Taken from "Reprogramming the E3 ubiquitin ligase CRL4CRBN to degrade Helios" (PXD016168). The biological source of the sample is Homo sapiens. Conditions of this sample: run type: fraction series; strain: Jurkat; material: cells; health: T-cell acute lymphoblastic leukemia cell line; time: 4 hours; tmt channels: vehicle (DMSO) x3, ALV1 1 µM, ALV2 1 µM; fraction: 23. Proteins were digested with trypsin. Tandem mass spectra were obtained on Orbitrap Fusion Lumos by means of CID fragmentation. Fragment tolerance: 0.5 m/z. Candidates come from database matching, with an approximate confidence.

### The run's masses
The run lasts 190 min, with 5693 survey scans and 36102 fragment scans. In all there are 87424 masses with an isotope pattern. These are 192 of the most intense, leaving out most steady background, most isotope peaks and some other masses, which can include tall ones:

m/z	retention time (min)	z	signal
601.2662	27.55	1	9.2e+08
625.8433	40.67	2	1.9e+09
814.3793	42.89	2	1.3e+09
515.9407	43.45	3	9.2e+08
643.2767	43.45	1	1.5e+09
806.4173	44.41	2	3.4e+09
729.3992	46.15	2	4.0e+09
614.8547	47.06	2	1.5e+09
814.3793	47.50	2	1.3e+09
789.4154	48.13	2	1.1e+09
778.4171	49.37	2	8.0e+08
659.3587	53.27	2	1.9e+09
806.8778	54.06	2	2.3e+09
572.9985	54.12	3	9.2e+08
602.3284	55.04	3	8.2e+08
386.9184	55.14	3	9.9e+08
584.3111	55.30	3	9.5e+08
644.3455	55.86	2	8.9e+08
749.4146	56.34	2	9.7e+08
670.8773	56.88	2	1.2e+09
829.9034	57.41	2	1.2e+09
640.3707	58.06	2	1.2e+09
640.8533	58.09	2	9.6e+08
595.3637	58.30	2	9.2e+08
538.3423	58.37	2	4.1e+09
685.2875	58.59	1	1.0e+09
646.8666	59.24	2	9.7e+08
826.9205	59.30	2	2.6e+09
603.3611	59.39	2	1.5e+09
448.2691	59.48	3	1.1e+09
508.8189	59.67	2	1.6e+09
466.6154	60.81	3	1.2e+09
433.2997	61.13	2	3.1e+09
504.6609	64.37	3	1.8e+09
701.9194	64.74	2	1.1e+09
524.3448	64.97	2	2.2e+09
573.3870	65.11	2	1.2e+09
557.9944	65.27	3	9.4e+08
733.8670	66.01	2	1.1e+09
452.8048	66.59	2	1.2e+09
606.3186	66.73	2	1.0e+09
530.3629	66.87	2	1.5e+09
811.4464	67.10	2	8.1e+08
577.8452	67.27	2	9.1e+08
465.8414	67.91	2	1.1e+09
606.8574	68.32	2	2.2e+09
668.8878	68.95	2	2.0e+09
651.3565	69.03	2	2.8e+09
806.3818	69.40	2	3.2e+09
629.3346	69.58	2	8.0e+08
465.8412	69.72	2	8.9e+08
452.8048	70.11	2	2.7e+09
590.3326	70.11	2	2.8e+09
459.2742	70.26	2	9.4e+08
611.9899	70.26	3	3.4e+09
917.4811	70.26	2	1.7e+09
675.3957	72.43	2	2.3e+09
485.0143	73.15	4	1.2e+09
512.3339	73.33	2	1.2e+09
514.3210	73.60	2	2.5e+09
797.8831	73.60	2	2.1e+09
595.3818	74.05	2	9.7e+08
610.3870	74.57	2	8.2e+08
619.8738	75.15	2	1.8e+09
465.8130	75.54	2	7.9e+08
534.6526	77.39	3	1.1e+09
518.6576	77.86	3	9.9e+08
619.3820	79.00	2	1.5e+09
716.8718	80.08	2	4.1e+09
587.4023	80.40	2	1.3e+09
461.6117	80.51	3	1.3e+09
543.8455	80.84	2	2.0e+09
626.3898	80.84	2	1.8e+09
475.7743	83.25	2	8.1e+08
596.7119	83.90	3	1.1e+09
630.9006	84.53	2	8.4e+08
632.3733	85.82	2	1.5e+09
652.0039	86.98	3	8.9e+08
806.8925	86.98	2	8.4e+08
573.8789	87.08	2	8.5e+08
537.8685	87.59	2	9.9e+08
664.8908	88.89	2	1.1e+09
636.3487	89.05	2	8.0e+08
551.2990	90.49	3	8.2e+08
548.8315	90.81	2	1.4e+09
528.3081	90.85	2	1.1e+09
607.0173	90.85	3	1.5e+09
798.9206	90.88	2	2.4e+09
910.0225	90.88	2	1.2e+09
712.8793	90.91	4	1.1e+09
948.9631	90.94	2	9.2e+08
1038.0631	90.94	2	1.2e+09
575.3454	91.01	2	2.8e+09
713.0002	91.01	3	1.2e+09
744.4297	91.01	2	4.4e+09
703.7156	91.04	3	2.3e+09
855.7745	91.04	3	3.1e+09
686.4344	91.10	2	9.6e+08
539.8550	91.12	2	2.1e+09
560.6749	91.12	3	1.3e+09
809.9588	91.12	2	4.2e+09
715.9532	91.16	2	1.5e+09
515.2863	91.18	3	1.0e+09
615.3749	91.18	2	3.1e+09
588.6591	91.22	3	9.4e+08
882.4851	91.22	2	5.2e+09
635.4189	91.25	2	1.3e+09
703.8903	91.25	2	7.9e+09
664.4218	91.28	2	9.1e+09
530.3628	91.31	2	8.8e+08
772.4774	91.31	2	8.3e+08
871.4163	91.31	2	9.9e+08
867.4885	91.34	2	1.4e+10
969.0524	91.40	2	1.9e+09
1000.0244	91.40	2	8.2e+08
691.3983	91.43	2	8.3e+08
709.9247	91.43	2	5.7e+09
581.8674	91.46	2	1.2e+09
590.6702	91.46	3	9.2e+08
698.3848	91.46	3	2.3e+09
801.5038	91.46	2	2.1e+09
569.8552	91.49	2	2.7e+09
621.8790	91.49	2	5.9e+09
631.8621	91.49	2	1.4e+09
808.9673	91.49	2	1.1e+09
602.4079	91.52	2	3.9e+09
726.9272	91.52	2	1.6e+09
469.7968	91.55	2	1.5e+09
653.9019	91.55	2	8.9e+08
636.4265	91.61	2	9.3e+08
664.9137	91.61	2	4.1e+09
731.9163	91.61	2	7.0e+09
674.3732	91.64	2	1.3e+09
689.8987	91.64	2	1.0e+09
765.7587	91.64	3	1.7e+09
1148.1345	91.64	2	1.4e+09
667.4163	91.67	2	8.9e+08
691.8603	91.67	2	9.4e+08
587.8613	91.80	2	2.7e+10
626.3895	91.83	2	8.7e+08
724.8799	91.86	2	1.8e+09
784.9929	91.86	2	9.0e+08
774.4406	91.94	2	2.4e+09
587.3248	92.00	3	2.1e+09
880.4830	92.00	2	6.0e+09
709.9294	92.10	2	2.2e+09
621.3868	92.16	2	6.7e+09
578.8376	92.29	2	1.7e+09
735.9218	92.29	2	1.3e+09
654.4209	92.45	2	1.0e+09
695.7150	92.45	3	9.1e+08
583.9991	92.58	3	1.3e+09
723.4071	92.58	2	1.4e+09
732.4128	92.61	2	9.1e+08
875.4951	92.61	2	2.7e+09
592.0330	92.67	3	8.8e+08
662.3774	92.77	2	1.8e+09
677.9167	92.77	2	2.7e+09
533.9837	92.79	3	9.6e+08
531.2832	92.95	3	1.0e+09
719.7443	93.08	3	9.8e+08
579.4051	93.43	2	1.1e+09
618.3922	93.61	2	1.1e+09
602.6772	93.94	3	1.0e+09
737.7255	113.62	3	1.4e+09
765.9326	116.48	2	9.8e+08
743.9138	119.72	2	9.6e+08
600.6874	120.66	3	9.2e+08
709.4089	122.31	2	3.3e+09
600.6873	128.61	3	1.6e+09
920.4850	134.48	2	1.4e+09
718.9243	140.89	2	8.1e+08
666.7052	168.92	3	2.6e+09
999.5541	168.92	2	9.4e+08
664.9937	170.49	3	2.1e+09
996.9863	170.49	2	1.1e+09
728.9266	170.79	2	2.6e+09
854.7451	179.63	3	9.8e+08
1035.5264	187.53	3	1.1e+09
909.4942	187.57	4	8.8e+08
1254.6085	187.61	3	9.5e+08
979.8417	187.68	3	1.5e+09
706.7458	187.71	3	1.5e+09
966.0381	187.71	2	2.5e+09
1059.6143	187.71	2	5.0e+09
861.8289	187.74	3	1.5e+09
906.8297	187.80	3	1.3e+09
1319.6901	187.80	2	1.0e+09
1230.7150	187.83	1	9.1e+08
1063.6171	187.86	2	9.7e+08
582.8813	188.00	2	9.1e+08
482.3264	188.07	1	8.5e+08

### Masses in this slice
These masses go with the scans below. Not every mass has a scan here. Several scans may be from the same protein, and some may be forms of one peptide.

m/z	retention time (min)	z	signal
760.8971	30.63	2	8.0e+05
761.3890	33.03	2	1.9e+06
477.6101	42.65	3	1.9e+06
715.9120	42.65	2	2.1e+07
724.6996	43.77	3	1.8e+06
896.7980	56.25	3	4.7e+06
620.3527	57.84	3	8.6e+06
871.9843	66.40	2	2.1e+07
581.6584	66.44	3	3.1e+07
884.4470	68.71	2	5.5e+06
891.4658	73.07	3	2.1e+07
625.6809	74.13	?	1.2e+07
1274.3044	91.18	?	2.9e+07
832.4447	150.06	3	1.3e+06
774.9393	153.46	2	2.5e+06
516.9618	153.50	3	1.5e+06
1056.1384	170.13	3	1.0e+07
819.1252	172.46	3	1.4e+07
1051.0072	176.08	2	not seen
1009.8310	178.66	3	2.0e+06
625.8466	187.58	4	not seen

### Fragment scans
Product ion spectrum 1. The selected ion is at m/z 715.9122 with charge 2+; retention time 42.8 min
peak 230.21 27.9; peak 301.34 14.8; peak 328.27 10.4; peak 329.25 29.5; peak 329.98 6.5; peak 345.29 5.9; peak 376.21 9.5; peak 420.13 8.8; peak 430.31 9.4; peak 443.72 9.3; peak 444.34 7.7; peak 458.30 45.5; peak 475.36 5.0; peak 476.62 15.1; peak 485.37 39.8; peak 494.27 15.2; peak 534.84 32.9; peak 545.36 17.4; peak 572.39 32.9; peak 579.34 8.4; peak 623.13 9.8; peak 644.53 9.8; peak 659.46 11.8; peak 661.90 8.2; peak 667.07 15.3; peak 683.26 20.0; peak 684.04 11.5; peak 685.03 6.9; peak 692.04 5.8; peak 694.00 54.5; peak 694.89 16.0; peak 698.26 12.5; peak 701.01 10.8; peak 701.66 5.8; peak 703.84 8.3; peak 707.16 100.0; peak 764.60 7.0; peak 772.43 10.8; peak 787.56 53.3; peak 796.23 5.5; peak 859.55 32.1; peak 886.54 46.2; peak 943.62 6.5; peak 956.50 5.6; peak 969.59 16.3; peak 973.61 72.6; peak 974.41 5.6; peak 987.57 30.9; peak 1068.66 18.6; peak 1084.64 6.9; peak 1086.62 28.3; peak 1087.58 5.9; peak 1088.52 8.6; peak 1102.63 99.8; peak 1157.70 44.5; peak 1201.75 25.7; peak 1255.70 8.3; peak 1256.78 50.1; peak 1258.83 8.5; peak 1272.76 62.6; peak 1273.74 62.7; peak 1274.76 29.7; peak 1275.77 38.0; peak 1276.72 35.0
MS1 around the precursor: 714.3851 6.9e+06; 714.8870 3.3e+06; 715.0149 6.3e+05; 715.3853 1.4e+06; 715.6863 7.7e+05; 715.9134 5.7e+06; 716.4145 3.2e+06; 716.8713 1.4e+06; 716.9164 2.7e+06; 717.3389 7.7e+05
Putative peptide: [TMT6plex]-VENSQVTVAVR
Certainty: 0.99
Protein: Kinesin-like protein KIF14 (KIF14, Q15058)
Interpreted peaks: {"301.34": "a1", "328.27": "y3-NH3", "329.25": "b1", "345.29": "y3", "430.31": "a2", "444.34": "y4", "458.30": "b2", "545.36": "y5", "572.39": "b3", "644.53": "y6", "659.46": "b4", "707.16": "precursor-H2O++", "772.43": "y7", "787.56": "b5", "859.55": "y8", "886.54": "b6", "956.50": "y9-NH3", "969.59": "b7-H2O", "973.61": "y9", "987.57": "b7", "1068.66": "b8-H2O", "1084.64": "y10-H2O", "1086.62": "b8", "1087.58": "b8 M+1", "1102.63": "y10", "1157.70": "b9", "1256.78": "b10"}

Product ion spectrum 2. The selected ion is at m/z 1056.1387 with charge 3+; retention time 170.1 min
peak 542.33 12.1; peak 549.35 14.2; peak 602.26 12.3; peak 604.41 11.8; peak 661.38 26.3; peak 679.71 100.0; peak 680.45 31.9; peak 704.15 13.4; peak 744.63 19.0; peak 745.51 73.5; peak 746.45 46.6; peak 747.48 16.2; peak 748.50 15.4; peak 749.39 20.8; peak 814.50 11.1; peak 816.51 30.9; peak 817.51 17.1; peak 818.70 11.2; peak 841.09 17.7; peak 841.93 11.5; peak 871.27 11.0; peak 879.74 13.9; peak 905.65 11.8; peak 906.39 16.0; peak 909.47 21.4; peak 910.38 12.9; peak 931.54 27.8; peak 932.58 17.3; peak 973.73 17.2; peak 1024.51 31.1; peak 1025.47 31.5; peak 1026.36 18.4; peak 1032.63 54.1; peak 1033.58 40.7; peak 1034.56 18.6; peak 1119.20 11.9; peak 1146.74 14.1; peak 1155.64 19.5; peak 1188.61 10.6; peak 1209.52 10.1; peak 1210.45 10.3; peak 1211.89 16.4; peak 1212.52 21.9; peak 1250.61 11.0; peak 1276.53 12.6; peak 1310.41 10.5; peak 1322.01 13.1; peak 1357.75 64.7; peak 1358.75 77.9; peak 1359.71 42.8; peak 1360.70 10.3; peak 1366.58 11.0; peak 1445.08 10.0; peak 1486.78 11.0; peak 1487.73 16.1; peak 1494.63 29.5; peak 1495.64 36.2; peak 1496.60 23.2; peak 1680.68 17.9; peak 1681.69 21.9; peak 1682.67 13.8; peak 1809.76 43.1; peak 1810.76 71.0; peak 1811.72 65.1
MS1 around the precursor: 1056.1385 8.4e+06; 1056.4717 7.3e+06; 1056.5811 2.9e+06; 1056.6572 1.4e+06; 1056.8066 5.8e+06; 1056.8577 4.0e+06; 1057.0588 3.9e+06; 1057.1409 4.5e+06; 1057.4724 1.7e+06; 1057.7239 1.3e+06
Putative peptide: [TMT6plex]-GEDAFC[Carbamidomethyl]DPEDEWEPDITDAPVSSLSR
Certainty: 0.99
Protein: Kinesin-like protein KIF14 (KIF14, Q15058)
Interpreted peaks: {"549.35": "y5", "602.26": "b4", "679.71": "y13++", "745.51": "y7", "749.39": "b5", "816.51": "y8", "817.51": "y8 M+1", "905.65": "b13++", "909.47": "b6", "910.38": "b6 M+1", "931.54": "y9", "932.58": "y9 M+1", "1024.51": "b7", "1032.63": "y10", "1033.58": "y10 M+1", "1209.52": "y21++", "1211.89": "b19++", "1250.61": "b9", "1357.75": "y13", "1486.78": "y14", "1487.73": "b25-H2O++", "1494.63": "b11", "1680.68": "b12", "1681.69": "b12 M+1", "1809.76": "b13"}

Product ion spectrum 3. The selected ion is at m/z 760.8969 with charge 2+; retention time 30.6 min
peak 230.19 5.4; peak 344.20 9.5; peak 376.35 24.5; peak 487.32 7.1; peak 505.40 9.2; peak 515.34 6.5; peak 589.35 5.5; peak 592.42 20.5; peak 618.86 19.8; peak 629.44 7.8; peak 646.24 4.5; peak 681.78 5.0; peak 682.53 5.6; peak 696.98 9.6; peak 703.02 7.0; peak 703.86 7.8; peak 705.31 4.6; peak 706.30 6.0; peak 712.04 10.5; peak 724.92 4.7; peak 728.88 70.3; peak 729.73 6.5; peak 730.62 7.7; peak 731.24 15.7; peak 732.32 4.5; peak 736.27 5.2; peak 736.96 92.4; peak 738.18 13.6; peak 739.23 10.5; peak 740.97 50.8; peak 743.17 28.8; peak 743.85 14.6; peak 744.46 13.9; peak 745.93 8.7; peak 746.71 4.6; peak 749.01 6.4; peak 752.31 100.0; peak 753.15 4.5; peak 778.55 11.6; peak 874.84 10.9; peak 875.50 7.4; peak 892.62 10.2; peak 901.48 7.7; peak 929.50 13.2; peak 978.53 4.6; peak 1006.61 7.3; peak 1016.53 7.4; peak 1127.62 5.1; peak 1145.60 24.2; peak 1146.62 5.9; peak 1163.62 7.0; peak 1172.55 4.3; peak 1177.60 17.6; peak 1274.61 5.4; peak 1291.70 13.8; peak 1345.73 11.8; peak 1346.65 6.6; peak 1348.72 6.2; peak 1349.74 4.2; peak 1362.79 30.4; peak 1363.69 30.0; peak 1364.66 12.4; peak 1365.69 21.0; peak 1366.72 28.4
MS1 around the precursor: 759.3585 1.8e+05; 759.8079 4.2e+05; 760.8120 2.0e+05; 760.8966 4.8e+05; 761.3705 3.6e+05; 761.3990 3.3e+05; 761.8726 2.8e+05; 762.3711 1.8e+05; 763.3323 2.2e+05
Putative peptide: [TMT6plex]-NGNNNWSEK[TMT6plex]
Certainty: 0.99
Protein: RecQ-mediated genome instability protein 1 (RMI1, Q9H9A7)
Interpreted peaks: {"344.20": "b1", "376.35": "y1", "505.40": "y2", "515.34": "b3", "589.35": "y8++", "592.42": "y3", "629.44": "b4", "752.31": "precursor-H2O++", "778.55": "y4", "875.50": "y5-NH3", "892.62": "y5", "901.48": "a6", "929.50": "b6", "1006.61": "y6", "1016.53": "b7", "1127.62": "b8-H2O", "1145.60": "b8", "1146.62": "b8 M+1", "1177.60": "y8"}

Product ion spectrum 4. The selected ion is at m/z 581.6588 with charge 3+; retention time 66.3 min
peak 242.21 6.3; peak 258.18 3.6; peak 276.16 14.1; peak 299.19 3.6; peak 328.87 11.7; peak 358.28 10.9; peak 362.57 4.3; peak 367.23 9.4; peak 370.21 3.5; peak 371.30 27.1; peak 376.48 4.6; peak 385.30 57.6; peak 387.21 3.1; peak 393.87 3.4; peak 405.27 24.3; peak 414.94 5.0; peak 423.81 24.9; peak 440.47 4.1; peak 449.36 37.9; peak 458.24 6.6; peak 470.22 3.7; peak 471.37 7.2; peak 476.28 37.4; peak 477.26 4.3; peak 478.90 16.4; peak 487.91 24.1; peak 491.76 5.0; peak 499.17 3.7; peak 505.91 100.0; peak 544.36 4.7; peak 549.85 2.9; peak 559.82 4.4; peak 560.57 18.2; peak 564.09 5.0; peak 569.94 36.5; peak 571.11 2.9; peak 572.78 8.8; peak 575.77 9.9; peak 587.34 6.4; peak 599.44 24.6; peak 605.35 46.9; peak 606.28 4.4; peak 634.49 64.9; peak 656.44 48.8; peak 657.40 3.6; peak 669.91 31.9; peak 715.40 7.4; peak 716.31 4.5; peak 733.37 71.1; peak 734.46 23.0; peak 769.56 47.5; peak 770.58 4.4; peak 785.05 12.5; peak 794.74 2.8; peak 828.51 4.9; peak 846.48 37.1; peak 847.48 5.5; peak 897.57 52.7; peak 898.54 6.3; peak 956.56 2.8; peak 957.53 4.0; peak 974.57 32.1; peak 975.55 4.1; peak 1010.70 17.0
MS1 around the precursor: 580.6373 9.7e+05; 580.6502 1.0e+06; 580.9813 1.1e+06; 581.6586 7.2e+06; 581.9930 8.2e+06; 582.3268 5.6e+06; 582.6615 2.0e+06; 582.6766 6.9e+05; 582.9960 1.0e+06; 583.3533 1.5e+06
Putative peptide: [TMT6plex]-QLQGIQIQEAETR
Certainty: 0.99
Protein: Rab GTPase-binding effector protein 1 (RABEP1, Q15276)
Interpreted peaks: {"258.18": "y2-H2O", "276.16": "y2", "328.87": "b4++", "358.28": "b1", "367.23": "y6++", "387.21": "y3-H2O", "405.27": "y3", "423.81": "y7++", "449.36": "b6++", "458.24": "y4-H2O", "471.37": "b2", "476.28": "y4", "477.26": "y4 M+1", "478.90": "y8-H2O++", "487.91": "y8++", "505.91": "b7++", "544.36": "y9++", "569.94": "b8++", "572.78": "y10++", "575.77": "precursor-H2O+++", "587.34": "y5-H2O", "599.44": "b3", "605.35": "y5", "606.28": "y5 M+1", "634.49": "b9++", "656.44": "b4", "657.40": "b4 M+1", "669.91": "b10++", "715.40": "y6-H2O", "716.31": "y6-H2O M+1", "733.37": "y6", "769.56": "b5", "770.58": "b5 M+1", "785.05": "b12++", "828.51": "y7-H2O", "846.48": "y7", "847.48": "y7 M+1", "897.57": "b6", "898.54": "b6 M+1", "956.56": "y8-H2O", "957.53": "y8-NH3", "974.57": "y8", "975.55": "y8 M+1", "1010.70": "b7"}

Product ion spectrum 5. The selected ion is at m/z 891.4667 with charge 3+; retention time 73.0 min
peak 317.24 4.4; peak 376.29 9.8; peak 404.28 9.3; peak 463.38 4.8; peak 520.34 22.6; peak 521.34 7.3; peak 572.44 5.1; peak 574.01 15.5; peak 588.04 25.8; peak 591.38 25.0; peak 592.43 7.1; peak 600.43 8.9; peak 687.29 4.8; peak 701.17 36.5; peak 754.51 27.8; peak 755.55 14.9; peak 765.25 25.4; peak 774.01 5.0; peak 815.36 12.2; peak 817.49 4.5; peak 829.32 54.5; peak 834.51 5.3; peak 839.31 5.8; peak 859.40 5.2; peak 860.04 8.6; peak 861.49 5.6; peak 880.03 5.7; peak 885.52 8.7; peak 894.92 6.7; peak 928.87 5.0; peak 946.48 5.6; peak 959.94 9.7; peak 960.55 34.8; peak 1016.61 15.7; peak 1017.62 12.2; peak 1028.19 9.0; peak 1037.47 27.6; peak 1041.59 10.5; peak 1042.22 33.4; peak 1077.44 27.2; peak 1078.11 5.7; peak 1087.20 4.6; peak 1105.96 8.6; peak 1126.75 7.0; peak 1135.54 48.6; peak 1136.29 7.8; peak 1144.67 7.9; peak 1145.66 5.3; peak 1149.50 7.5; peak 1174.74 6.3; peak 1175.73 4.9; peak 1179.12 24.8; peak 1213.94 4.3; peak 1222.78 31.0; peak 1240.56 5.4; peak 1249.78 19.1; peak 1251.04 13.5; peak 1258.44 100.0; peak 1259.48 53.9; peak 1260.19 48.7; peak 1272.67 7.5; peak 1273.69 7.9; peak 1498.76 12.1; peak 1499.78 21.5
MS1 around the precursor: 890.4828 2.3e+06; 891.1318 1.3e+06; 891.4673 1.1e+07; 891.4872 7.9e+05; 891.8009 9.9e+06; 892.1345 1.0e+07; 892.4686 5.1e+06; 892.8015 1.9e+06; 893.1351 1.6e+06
Putative peptide: [TMT6plex]-SSPVGC[Carbamidomethyl]K[TMT6plex]PEQQMMYAGSK[TMT6plex]
Certainty: 0.99
Protein: Glia maturation factor gamma (GMFG, O60234) (or a close relative)
Interpreted peaks: {"317.24": "b1", "376.29": "y1", "404.28": "b2", "463.38": "y2", "520.34": "y3", "521.34": "y3 M+1", "572.44": "a4", "588.04": "b7++", "591.38": "y4", "592.43": "y4 M+1", "600.43": "b4", "701.17": "b9++", "754.51": "y5", "755.55": "y5 M+1", "765.25": "b10++", "817.49": "b6", "829.32": "b11++", "885.52": "y6", "928.87": "y12++", "959.94": "b13++", "1016.61": "y7", "1017.62": "y7 M+1", "1028.19": "y14-H2O++", "1037.47": "y14++", "1041.59": "b14++", "1077.44": "b15++ or y15-H2O++", "1105.96": "b16++", "1135.54": "y16++", "1144.67": "y8", "1145.66": "y8 M+1", "1174.74": "b7", "1175.73": "b7 M+1", "1272.67": "y9", "1498.76": "y11"}

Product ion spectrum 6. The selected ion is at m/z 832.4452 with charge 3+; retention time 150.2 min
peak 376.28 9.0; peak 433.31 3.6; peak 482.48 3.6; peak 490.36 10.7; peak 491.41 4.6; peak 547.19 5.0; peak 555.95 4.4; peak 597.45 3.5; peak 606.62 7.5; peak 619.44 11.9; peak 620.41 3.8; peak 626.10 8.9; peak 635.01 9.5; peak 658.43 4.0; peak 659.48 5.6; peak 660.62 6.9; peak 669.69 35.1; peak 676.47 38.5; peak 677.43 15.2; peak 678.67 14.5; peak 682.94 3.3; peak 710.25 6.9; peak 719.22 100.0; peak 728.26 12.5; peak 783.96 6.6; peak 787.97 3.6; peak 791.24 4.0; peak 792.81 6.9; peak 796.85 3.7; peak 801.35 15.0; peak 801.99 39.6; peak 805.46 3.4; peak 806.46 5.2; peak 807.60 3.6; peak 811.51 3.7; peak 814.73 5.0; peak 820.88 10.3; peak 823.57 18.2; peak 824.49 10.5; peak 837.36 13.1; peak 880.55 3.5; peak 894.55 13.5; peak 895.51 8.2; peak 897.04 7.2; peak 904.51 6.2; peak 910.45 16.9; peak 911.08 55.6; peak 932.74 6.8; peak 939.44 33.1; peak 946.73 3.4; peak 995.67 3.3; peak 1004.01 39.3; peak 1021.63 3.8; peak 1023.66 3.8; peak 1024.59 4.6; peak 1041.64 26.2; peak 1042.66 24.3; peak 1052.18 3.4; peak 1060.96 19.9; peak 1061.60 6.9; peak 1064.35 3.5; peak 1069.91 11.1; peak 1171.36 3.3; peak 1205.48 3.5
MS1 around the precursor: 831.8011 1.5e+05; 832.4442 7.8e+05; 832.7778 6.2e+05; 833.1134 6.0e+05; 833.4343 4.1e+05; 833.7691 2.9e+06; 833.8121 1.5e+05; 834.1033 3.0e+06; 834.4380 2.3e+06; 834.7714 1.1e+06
Putative peptide: [TMT6plex]-N[Deamidated]HTLALTETGSVFAFGENK[TMT6plex]
Certainty: 0.95
Protein: Protein RCC2 (RCC2, Q9P258)
Interpreted peaks: {"376.28": "y1", "490.36": "y2", "555.95": "b8++", "606.62": "b9++", "619.44": "y3", "620.41": "y3 M+1", "626.10": "b10-H2O++", "635.01": "b10++", "658.43": "y4-H2O", "676.47": "y4", "677.43": "y4 M+1", "719.22": "b12-H2O++", "728.26": "b12++", "801.35": "b13++", "805.46": "y5-H2O", "806.46": "y5-NH3", "823.57": "y5", "824.49": "y5 M+1", "837.36": "b14++", "880.55": "b6", "894.55": "y6", "895.51": "y6 M+1", "910.45": "b15++", "939.44": "b16++", "1004.01": "b17++", "1023.66": "y7-H2O", "1024.59": "y7-NH3", "1041.64": "y7", "1060.96": "b18++"}

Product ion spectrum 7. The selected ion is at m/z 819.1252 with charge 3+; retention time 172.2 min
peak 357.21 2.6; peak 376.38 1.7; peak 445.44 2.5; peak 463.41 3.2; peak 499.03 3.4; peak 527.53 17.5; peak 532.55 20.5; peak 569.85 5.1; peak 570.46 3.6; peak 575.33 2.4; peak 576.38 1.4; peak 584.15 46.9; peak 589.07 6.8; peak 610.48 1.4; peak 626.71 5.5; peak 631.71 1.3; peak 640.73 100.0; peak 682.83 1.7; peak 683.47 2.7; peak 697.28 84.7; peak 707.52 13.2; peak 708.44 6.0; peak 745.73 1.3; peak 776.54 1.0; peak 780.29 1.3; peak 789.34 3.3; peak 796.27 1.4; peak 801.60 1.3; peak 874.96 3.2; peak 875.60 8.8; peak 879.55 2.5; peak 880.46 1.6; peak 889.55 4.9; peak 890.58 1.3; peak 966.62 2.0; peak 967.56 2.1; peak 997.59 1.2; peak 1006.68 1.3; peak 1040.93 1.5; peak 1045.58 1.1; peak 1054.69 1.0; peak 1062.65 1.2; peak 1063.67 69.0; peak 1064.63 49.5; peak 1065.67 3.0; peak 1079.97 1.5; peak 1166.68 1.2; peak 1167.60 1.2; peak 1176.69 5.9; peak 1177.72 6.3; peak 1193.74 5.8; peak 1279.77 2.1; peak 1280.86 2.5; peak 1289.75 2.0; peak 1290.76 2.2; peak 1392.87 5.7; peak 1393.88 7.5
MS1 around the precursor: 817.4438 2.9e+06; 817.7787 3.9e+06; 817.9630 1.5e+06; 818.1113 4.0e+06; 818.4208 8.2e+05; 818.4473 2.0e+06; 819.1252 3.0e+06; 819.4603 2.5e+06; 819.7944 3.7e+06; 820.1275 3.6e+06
Putative peptide: [TMT6plex]-GSVHSLDAGLLLPSGDPFSK[TMT6plex]
Certainty: 0.99
Protein: Rab GTPase-binding effector protein 1 (RABEP1, Q15276)
Interpreted peaks: {"376.38": "y1", "463.41": "y2", "499.03": "b8++", "527.53": "b9++", "532.55": "y8++", "584.15": "b10++", "589.07": "y9++", "640.73": "b11++", "697.28": "b12++", "707.52": "y4", "708.44": "y4 M+1", "874.96": "b16++", "879.55": "y6", "880.46": "y6 M+1", "966.62": "y7", "1063.67": "y8", "1064.63": "y8 M+1", "1166.68": "b10", "1176.69": "y9", "1279.77": "b11", "1289.75": "y10", "1392.87": "b12"}

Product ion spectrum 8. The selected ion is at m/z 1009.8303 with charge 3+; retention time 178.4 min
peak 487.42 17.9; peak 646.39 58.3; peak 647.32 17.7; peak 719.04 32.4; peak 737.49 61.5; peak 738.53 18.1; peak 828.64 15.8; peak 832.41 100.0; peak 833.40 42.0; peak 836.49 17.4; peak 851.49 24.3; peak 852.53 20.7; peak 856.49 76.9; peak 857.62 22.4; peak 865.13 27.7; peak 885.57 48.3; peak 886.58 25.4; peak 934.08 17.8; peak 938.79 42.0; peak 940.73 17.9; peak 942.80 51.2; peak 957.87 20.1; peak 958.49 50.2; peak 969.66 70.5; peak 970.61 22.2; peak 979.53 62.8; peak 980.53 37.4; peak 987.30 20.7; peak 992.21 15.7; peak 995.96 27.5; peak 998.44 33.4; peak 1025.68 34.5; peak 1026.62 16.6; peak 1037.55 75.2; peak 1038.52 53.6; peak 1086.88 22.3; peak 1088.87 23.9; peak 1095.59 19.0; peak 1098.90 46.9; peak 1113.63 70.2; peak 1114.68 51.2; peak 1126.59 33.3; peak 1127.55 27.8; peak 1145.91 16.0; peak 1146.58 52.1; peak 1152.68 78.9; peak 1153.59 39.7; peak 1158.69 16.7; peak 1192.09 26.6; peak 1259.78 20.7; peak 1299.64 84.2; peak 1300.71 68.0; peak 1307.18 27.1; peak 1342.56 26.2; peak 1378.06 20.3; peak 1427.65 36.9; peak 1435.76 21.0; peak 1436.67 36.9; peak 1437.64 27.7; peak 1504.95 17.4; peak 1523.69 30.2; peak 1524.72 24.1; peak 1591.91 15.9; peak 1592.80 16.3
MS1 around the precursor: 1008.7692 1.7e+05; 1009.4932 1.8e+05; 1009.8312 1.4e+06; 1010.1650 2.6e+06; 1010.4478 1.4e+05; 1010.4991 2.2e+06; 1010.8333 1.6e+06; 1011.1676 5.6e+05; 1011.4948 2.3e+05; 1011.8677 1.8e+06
Putative peptide: [TMT6plex]-SQSNPILGSPFFSHFDGQDSYAAAVR
Certainty: 0.99
Protein: Mitogen-activated protein kinase kinase kinase 20 (MAP3K20, Q9NYL2)
Interpreted peaks: {"487.42": "y5", "646.39": "b4", "647.32": "b4 M+1", "719.04": "y13++", "737.49": "y7", "738.53": "y7 M+1", "856.49": "b6", "857.62": "b6 M+1", "865.13": "b14++", "938.79": "b15++", "957.87": "y17++", "969.66": "b7", "970.61": "b7 M+1", "980.53": "y9", "995.96": "b16++", "1037.55": "y10", "1038.52": "y10 M+1", "1086.88": "y20++", "1088.87": "b18++", "1095.59": "b9-H2O", "1113.63": "b9", "1114.68": "b9 M+1", "1145.91": "b19++", "1152.68": "y11", "1153.59": "y11 M+1", "1299.64": "y12", "1300.71": "y12 M+1", "1342.56": "b23++", "1378.06": "b24++", "1427.65": "b25++", "1436.67": "y13", "1437.64": "y13 M+1", "1504.95": "b12", "1523.69": "y14", "1524.72": "y14 M+1", "1591.91": "b13", "1592.80": "b13 M+1"}

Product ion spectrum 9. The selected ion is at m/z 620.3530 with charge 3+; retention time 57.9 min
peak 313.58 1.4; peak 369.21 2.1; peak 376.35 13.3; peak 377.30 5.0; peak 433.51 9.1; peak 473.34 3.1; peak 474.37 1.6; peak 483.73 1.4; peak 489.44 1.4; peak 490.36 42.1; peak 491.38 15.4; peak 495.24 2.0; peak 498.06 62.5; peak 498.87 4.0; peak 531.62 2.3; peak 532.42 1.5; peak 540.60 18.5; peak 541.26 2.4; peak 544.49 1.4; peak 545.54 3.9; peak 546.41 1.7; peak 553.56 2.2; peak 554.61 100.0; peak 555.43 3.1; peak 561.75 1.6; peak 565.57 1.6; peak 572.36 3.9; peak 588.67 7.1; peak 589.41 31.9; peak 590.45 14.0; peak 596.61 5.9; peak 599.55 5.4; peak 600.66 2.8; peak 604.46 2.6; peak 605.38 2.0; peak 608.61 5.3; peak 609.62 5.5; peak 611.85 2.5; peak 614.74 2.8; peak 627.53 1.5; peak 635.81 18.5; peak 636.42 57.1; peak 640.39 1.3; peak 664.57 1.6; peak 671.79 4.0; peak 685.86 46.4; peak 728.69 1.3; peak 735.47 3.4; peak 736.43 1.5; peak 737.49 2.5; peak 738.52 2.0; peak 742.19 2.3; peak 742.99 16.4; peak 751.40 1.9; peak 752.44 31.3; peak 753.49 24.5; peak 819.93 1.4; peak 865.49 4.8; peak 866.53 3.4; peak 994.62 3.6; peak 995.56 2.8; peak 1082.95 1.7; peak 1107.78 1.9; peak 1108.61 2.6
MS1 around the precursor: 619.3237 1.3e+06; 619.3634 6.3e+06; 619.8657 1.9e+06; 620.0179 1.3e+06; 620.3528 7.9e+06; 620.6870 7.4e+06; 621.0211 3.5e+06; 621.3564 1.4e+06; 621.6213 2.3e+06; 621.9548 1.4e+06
Putative peptide: [TMT6plex]-QHLEQEIYVNK[TMT6plex]
Certainty: 0.98
Protein: Kinesin-like protein KIF14 (KIF14, Q15058)
Interpreted peaks: {"369.21": "b4++", "376.35": "y1", "433.51": "y5++ or b5++", "473.34": "y2-NH3", "490.36": "y2", "491.38": "y2 M+1", "495.24": "b2", "498.06": "y6++ or b6++", "554.61": "b7++", "572.36": "y3-NH3", "589.41": "y3", "590.45": "y3 M+1", "635.81": "b8++", "685.86": "b9++", "735.47": "y4-NH3", "736.43": "y4-NH3 M+1", "737.49": "b4", "752.44": "y4"}

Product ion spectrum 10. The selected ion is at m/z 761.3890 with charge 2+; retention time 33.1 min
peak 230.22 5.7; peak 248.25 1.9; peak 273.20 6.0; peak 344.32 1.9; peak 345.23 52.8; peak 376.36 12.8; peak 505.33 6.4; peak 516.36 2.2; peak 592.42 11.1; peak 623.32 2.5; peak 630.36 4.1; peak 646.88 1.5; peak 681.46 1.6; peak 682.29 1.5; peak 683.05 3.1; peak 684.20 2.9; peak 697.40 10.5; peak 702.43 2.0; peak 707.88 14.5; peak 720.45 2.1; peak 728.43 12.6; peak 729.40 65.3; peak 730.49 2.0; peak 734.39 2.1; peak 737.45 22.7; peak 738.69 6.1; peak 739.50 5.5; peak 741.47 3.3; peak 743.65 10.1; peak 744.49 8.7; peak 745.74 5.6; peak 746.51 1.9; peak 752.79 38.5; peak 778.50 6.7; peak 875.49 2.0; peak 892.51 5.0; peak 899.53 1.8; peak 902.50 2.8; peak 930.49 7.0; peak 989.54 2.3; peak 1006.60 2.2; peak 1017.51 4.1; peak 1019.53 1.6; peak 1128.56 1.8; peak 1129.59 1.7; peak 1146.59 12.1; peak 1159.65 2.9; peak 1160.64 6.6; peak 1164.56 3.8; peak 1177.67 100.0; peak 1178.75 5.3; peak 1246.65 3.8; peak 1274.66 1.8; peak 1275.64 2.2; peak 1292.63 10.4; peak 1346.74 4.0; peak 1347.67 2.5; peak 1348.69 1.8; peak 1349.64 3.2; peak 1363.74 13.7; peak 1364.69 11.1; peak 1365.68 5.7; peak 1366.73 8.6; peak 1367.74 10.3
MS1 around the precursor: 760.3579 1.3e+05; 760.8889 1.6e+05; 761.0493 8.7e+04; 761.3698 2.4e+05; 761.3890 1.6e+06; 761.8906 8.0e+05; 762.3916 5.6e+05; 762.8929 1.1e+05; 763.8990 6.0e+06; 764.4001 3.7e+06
Relative to scan 3, the neutral mass is about 0.98 Da heavier. The peaks in common include that scan's y1, y2, y3, y4, y5, y6 and y8.
Putative peptide: [TMT6plex]-N[Deamidated]GNNNWSEK[TMT6plex]
Certainty: 0.95
Protein: RecQ-mediated genome instability protein 1 (RMI1, Q9H9A7)
Interpreted peaks: {"345.23": "b1", "376.36": "y1", "505.33": "y2", "516.36": "b3", "592.42": "y3", "630.36": "b4", "752.79": "precursor-H2O++", "778.50": "y4", "875.49": "y5-NH3", "892.51": "y5", "902.50": "a6", "930.49": "b6", "1006.60": "y6", "1017.51": "b7", "1128.56": "b8-H2O", "1146.59": "b8", "1159.65": "y8-H2O", "1160.64": "y8-NH3", "1177.67": "y8", "1178.75": "y8 M+1"}

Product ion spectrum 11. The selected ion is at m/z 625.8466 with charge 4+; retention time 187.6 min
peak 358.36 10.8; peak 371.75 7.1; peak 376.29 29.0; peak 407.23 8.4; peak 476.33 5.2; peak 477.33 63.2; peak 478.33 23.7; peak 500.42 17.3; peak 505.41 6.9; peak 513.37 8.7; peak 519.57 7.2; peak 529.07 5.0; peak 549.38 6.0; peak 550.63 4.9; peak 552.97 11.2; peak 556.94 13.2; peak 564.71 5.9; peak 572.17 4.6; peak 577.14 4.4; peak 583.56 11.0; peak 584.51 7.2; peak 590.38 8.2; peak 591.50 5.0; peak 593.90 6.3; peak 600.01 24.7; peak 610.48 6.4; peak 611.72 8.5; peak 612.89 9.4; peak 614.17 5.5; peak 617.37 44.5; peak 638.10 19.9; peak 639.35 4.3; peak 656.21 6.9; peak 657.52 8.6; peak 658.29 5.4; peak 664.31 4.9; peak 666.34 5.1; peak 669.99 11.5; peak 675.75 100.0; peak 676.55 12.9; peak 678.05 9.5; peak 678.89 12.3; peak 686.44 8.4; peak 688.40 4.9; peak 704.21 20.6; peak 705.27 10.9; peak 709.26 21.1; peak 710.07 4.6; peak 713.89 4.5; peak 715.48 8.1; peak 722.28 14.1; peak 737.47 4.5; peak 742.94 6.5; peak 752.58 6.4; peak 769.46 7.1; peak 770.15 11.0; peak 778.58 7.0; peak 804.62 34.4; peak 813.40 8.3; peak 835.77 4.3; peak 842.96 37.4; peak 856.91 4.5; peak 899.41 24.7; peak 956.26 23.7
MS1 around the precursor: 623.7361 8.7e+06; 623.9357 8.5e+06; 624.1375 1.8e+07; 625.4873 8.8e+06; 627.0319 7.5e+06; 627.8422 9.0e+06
Putative peptide: [TMT6plex]-HDM[Oxidation]LAWINESLQLNLTK[TMT6plex]
Certainty: 0.99
Protein: Microtubule-associated protein RP/EB family member 1 (MAPRE1, Q15691)
Interpreted peaks: {"358.36": "y1-H2O", "376.29": "y1", "407.23": "b5++", "477.33": "y2", "478.33": "y2 M+1", "500.42": "b6++", "556.94": "b7++", "590.38": "y3", "638.10": "y9++", "722.28": "b10++", "778.58": "b11++", "813.40": "b5", "899.41": "b13++", "956.26": "b14++"}

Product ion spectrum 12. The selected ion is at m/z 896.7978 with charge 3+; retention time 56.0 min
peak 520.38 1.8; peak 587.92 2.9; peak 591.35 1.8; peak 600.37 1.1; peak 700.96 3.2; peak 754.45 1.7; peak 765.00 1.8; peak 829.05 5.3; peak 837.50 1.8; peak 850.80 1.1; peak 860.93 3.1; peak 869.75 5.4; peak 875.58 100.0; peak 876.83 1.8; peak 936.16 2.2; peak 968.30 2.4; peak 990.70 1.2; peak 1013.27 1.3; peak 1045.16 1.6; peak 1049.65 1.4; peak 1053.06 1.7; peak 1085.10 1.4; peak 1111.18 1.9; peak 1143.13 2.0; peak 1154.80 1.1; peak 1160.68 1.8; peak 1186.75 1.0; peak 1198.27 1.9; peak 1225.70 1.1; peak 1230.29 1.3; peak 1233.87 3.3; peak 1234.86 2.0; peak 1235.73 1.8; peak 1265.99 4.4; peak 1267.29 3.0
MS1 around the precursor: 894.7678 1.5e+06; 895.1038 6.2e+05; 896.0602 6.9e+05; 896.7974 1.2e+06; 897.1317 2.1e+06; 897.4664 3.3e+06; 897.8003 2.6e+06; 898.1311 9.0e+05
Against scan 5, this peptide measures about 15.99 Da heavier. Shared peaks include scan 5's b7++ and b11++. Shifted by that mass, divided by the ion's charge: scan 5's b13++ to 968.30, y16++ to 1143.13.
Putative peptide: [TMT6plex]-SSPVGC[Carbamidomethyl]K[TMT6plex]PEQQMM[Oxidation]YAGSK[TMT6plex]
Certainty: 0.55
Other possibilities: [TMT6plex]-SSPVGC[Carbamidomethyl]K[TMT6plex]PEQQM[Oxidation]MYAGSK[TMT6plex] [0.35]
Protein: Glia maturation factor gamma (GMFG, O60234) (or a close relative)
Interpreted peaks (first sequence): {"587.92": "b7++", "829.05": "b11++", "968.30": "b13++", "1143.13": "y16++"}

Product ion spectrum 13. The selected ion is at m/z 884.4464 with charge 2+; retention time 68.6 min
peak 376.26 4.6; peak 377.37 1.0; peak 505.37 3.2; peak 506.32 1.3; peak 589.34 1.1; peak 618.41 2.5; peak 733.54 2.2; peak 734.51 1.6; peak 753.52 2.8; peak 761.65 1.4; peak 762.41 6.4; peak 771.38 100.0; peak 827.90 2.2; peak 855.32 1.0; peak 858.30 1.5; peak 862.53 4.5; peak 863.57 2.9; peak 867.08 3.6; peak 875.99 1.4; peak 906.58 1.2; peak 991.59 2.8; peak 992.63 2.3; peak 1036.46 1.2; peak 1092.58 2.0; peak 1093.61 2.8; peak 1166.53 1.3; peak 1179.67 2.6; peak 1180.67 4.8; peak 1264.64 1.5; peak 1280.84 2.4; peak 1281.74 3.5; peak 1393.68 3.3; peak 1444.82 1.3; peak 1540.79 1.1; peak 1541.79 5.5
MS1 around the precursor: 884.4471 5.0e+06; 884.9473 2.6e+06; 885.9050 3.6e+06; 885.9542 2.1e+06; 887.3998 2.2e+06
Putative peptide: NLPYTSTEEDLEK[TMT6plex]
Certainty: 0.99
Protein: Probable RNA-binding protein 19 (RBM19, Q9Y4C8)
Interpreted peaks: {"376.26": "y1", "377.37": "y1 M+1", "505.37": "y2", "506.32": "y2 M+1", "589.34": "b5", "618.41": "y3", "733.54": "y4", "862.53": "y5", "863.57": "y5 M+1", "991.59": "y6", "1092.58": "y7", "1179.67": "y8", "1280.84": "y9"}

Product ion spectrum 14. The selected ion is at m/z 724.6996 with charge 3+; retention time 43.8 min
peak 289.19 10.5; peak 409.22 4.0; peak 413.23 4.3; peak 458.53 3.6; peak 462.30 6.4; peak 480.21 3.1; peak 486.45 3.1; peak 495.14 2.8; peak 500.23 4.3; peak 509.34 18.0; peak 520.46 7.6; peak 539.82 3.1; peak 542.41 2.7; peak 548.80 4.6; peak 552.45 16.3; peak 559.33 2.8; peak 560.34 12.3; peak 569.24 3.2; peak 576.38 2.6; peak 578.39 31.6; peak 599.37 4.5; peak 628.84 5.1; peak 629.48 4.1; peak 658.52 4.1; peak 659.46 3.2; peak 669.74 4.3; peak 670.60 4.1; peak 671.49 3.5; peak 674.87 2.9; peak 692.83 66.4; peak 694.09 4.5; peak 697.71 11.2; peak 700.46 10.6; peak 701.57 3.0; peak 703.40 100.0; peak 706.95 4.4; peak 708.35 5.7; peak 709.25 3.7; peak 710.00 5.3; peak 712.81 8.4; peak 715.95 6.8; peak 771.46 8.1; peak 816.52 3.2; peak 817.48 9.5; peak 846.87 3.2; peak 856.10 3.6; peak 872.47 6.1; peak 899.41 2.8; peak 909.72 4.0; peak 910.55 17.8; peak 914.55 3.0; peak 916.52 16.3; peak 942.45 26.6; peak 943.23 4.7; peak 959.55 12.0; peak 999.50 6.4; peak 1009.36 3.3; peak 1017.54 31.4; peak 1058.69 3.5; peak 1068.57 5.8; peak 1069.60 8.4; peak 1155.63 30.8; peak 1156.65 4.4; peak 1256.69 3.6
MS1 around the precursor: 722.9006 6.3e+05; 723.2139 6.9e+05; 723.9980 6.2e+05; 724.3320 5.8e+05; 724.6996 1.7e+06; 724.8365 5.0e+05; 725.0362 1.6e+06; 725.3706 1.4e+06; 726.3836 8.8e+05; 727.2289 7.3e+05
Putative peptide: [TMT6plex]-ENSPC[Carbamidomethyl]VTPVSTATHSLSR
Certainty: 0.99
Protein: Retinoblastoma-like protein 2 (RBL2, Q08999)
Interpreted peaks: {"462.30": "y4", "480.21": "y9++", "509.34": "b7++", "542.41": "b3-H2O", "560.34": "b3", "578.39": "y11++", "599.37": "y5", "628.84": "y12++", "700.46": "y6", "771.46": "y7", "817.48": "b5", "856.10": "b14++", "872.47": "y8", "916.52": "b6", "942.45": "y9-NH3", "959.55": "y9", "1017.54": "b7", "1058.69": "y10", "1155.63": "y11", "1156.65": "y11 M+1", "1256.69": "y12"}

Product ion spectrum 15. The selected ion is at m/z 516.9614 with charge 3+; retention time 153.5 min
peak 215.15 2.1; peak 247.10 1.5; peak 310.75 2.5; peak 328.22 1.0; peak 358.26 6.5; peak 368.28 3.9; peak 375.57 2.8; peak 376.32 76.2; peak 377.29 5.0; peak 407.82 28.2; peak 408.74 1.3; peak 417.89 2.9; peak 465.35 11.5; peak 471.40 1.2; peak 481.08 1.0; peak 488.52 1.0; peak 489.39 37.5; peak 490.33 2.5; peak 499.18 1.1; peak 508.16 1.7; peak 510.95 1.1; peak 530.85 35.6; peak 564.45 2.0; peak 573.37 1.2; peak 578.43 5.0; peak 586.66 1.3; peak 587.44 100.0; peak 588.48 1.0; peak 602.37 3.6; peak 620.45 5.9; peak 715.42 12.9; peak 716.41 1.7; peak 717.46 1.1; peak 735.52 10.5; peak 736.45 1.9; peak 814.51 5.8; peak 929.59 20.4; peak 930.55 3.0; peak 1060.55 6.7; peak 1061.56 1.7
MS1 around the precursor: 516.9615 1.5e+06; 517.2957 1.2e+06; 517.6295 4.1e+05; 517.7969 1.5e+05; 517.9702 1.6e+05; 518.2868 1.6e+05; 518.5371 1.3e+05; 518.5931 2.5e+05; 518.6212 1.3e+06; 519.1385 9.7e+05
Putative peptide: [TMT6plex]-GGGSGGGGGRMIK[TMT6plex]
Certainty: 0.99
Protein: Isoform 2 of NEDD8-conjugating enzyme Ubc12 (UBE2M, P61081-2)
Interpreted peaks: {"310.75": "y3++", "358.26": "y1-H2O", "376.32": "y1", "377.29": "y1 M+1", "465.35": "b10++", "489.39": "y2", "490.33": "y2 M+1", "530.85": "b11++", "578.43": "b12-H2O++", "587.44": "b12++", "602.37": "b6", "620.45": "y3", "929.59": "b10", "1060.55": "b11"}

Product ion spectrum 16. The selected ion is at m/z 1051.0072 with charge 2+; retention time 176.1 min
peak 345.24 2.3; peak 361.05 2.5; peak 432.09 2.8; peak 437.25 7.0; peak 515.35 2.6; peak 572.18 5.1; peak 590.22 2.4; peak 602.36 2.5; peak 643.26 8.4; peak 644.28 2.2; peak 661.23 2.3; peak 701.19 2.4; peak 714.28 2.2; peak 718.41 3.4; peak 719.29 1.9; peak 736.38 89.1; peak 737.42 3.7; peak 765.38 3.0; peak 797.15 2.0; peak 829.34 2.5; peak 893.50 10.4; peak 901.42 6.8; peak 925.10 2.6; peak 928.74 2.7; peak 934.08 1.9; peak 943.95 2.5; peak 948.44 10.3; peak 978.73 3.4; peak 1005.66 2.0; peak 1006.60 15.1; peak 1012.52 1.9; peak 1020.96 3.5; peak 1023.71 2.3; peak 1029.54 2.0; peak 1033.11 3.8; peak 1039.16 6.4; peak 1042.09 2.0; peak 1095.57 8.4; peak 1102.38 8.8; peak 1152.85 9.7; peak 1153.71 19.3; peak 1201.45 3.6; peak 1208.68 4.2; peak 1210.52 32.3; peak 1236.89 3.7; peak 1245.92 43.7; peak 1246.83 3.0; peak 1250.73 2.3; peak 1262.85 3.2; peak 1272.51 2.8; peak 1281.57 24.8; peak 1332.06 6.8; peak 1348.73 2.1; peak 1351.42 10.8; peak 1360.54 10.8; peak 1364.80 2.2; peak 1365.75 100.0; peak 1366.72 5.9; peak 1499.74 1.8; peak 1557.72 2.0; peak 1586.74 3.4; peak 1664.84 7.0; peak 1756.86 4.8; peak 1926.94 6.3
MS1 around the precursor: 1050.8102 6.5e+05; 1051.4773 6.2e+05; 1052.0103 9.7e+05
Putative peptide: [TMT6plex]-DGLSYQIFPDPSDFDR
Certainty: 0.99
Protein: Protein LBH (LBH, Q53QV2)
Interpreted peaks: {"345.24": "b1", "437.25": "y3", "515.35": "b3", "602.36": "b4", "718.41": "y6-H2O", "736.38": "y6", "765.38": "b5", "893.50": "b6", "948.44": "y8", "978.73": "a7", "1006.60": "b7", "1095.57": "y9", "1153.71": "b8", "1208.68": "y10", "1250.73": "b9", "1348.73": "b10-NH3", "1365.75": "b10", "1366.72": "b10 M+1", "1499.74": "y12", "1586.74": "y13", "1664.84": "b13", "1756.86": "y15", "1926.94": "b15"}

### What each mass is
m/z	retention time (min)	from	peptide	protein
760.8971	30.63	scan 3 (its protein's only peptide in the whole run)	[TMT6plex]-NGNNNWSEK[TMT6plex]	RMI1 (rests on one peptide)
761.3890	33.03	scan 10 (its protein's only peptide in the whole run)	[TMT6plex]-N[Deamidated]GNNNWSEK[TMT6plex]	RMI1 (rests on one peptide)
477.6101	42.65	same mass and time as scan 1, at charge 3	[TMT6plex]-VENSQVTVAVR	KIF14
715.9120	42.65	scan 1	[TMT6plex]-VENSQVTVAVR	KIF14
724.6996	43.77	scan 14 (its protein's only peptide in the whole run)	[TMT6plex]-ENSPC[Carbamidomethyl]VTPVSTATHSLSR	RBL2 (rests on one peptide)
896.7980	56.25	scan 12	[TMT6plex]-SSPVGC[Carbamidomethyl]K[TMT6plex]PEQQMM[Oxidation]YAGSK[TMT6plex] (site uncertain)	GMFG (or a close relative)
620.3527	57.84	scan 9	[TMT6plex]-QHLEQEIYVNK[TMT6plex]	KIF14
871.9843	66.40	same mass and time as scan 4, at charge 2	[TMT6plex]-QLQGIQIQEAETR	RABEP1
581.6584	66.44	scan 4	[TMT6plex]-QLQGIQIQEAETR	RABEP1
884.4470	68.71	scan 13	NLPYTSTEEDLEK[TMT6plex]	RBM19
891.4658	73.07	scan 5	[TMT6plex]-SSPVGC[Carbamidomethyl]K[TMT6plex]PEQQMMYAGSK[TMT6plex]	GMFG (or a close relative)
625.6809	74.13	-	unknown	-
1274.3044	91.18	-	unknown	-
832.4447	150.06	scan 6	[TMT6plex]-N[Deamidated]HTLALTETGSVFAFGENK[TMT6plex]	RCC2
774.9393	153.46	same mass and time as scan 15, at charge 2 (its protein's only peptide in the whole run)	[TMT6plex]-GGGSGGGGGRMIK[TMT6plex]	UBE2M (rests on one peptide)
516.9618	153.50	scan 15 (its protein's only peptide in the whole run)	[TMT6plex]-GGGSGGGGGRMIK[TMT6plex]	UBE2M (rests on one peptide)
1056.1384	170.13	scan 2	[TMT6plex]-GEDAFC[Carbamidomethyl]DPEDEWEPDITDAPVSSLSR	KIF14
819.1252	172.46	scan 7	[TMT6plex]-GSVHSLDAGLLLPSGDPFSK[TMT6plex]	RABEP1
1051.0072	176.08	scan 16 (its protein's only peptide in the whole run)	[TMT6plex]-DGLSYQIFPDPSDFDR	LBH (rests on one peptide)
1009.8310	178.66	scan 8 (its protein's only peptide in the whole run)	[TMT6plex]-SQSNPILGSPFFSHFDGQDSYAAAVR	MAP3K20 (rests on one peptide)
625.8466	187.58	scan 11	[TMT6plex]-HDM[Oxidation]LAWINESLQLNLTK[TMT6plex]	MAPRE1

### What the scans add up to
- Scans 1, 2 and 9: 3 peptides of Kinesin-like protein KIF14 (KIF14, Q15058). These scans cover residues 354-364, 1016-1026 and 1162-1187 of its 1648 residues.
- Scans 4 and 7: 2 peptides of Rab GTPase-binding effector protein 1 (RABEP1, Q15276). These scans cover residues 373-392 and 542-554 of its 862 residues.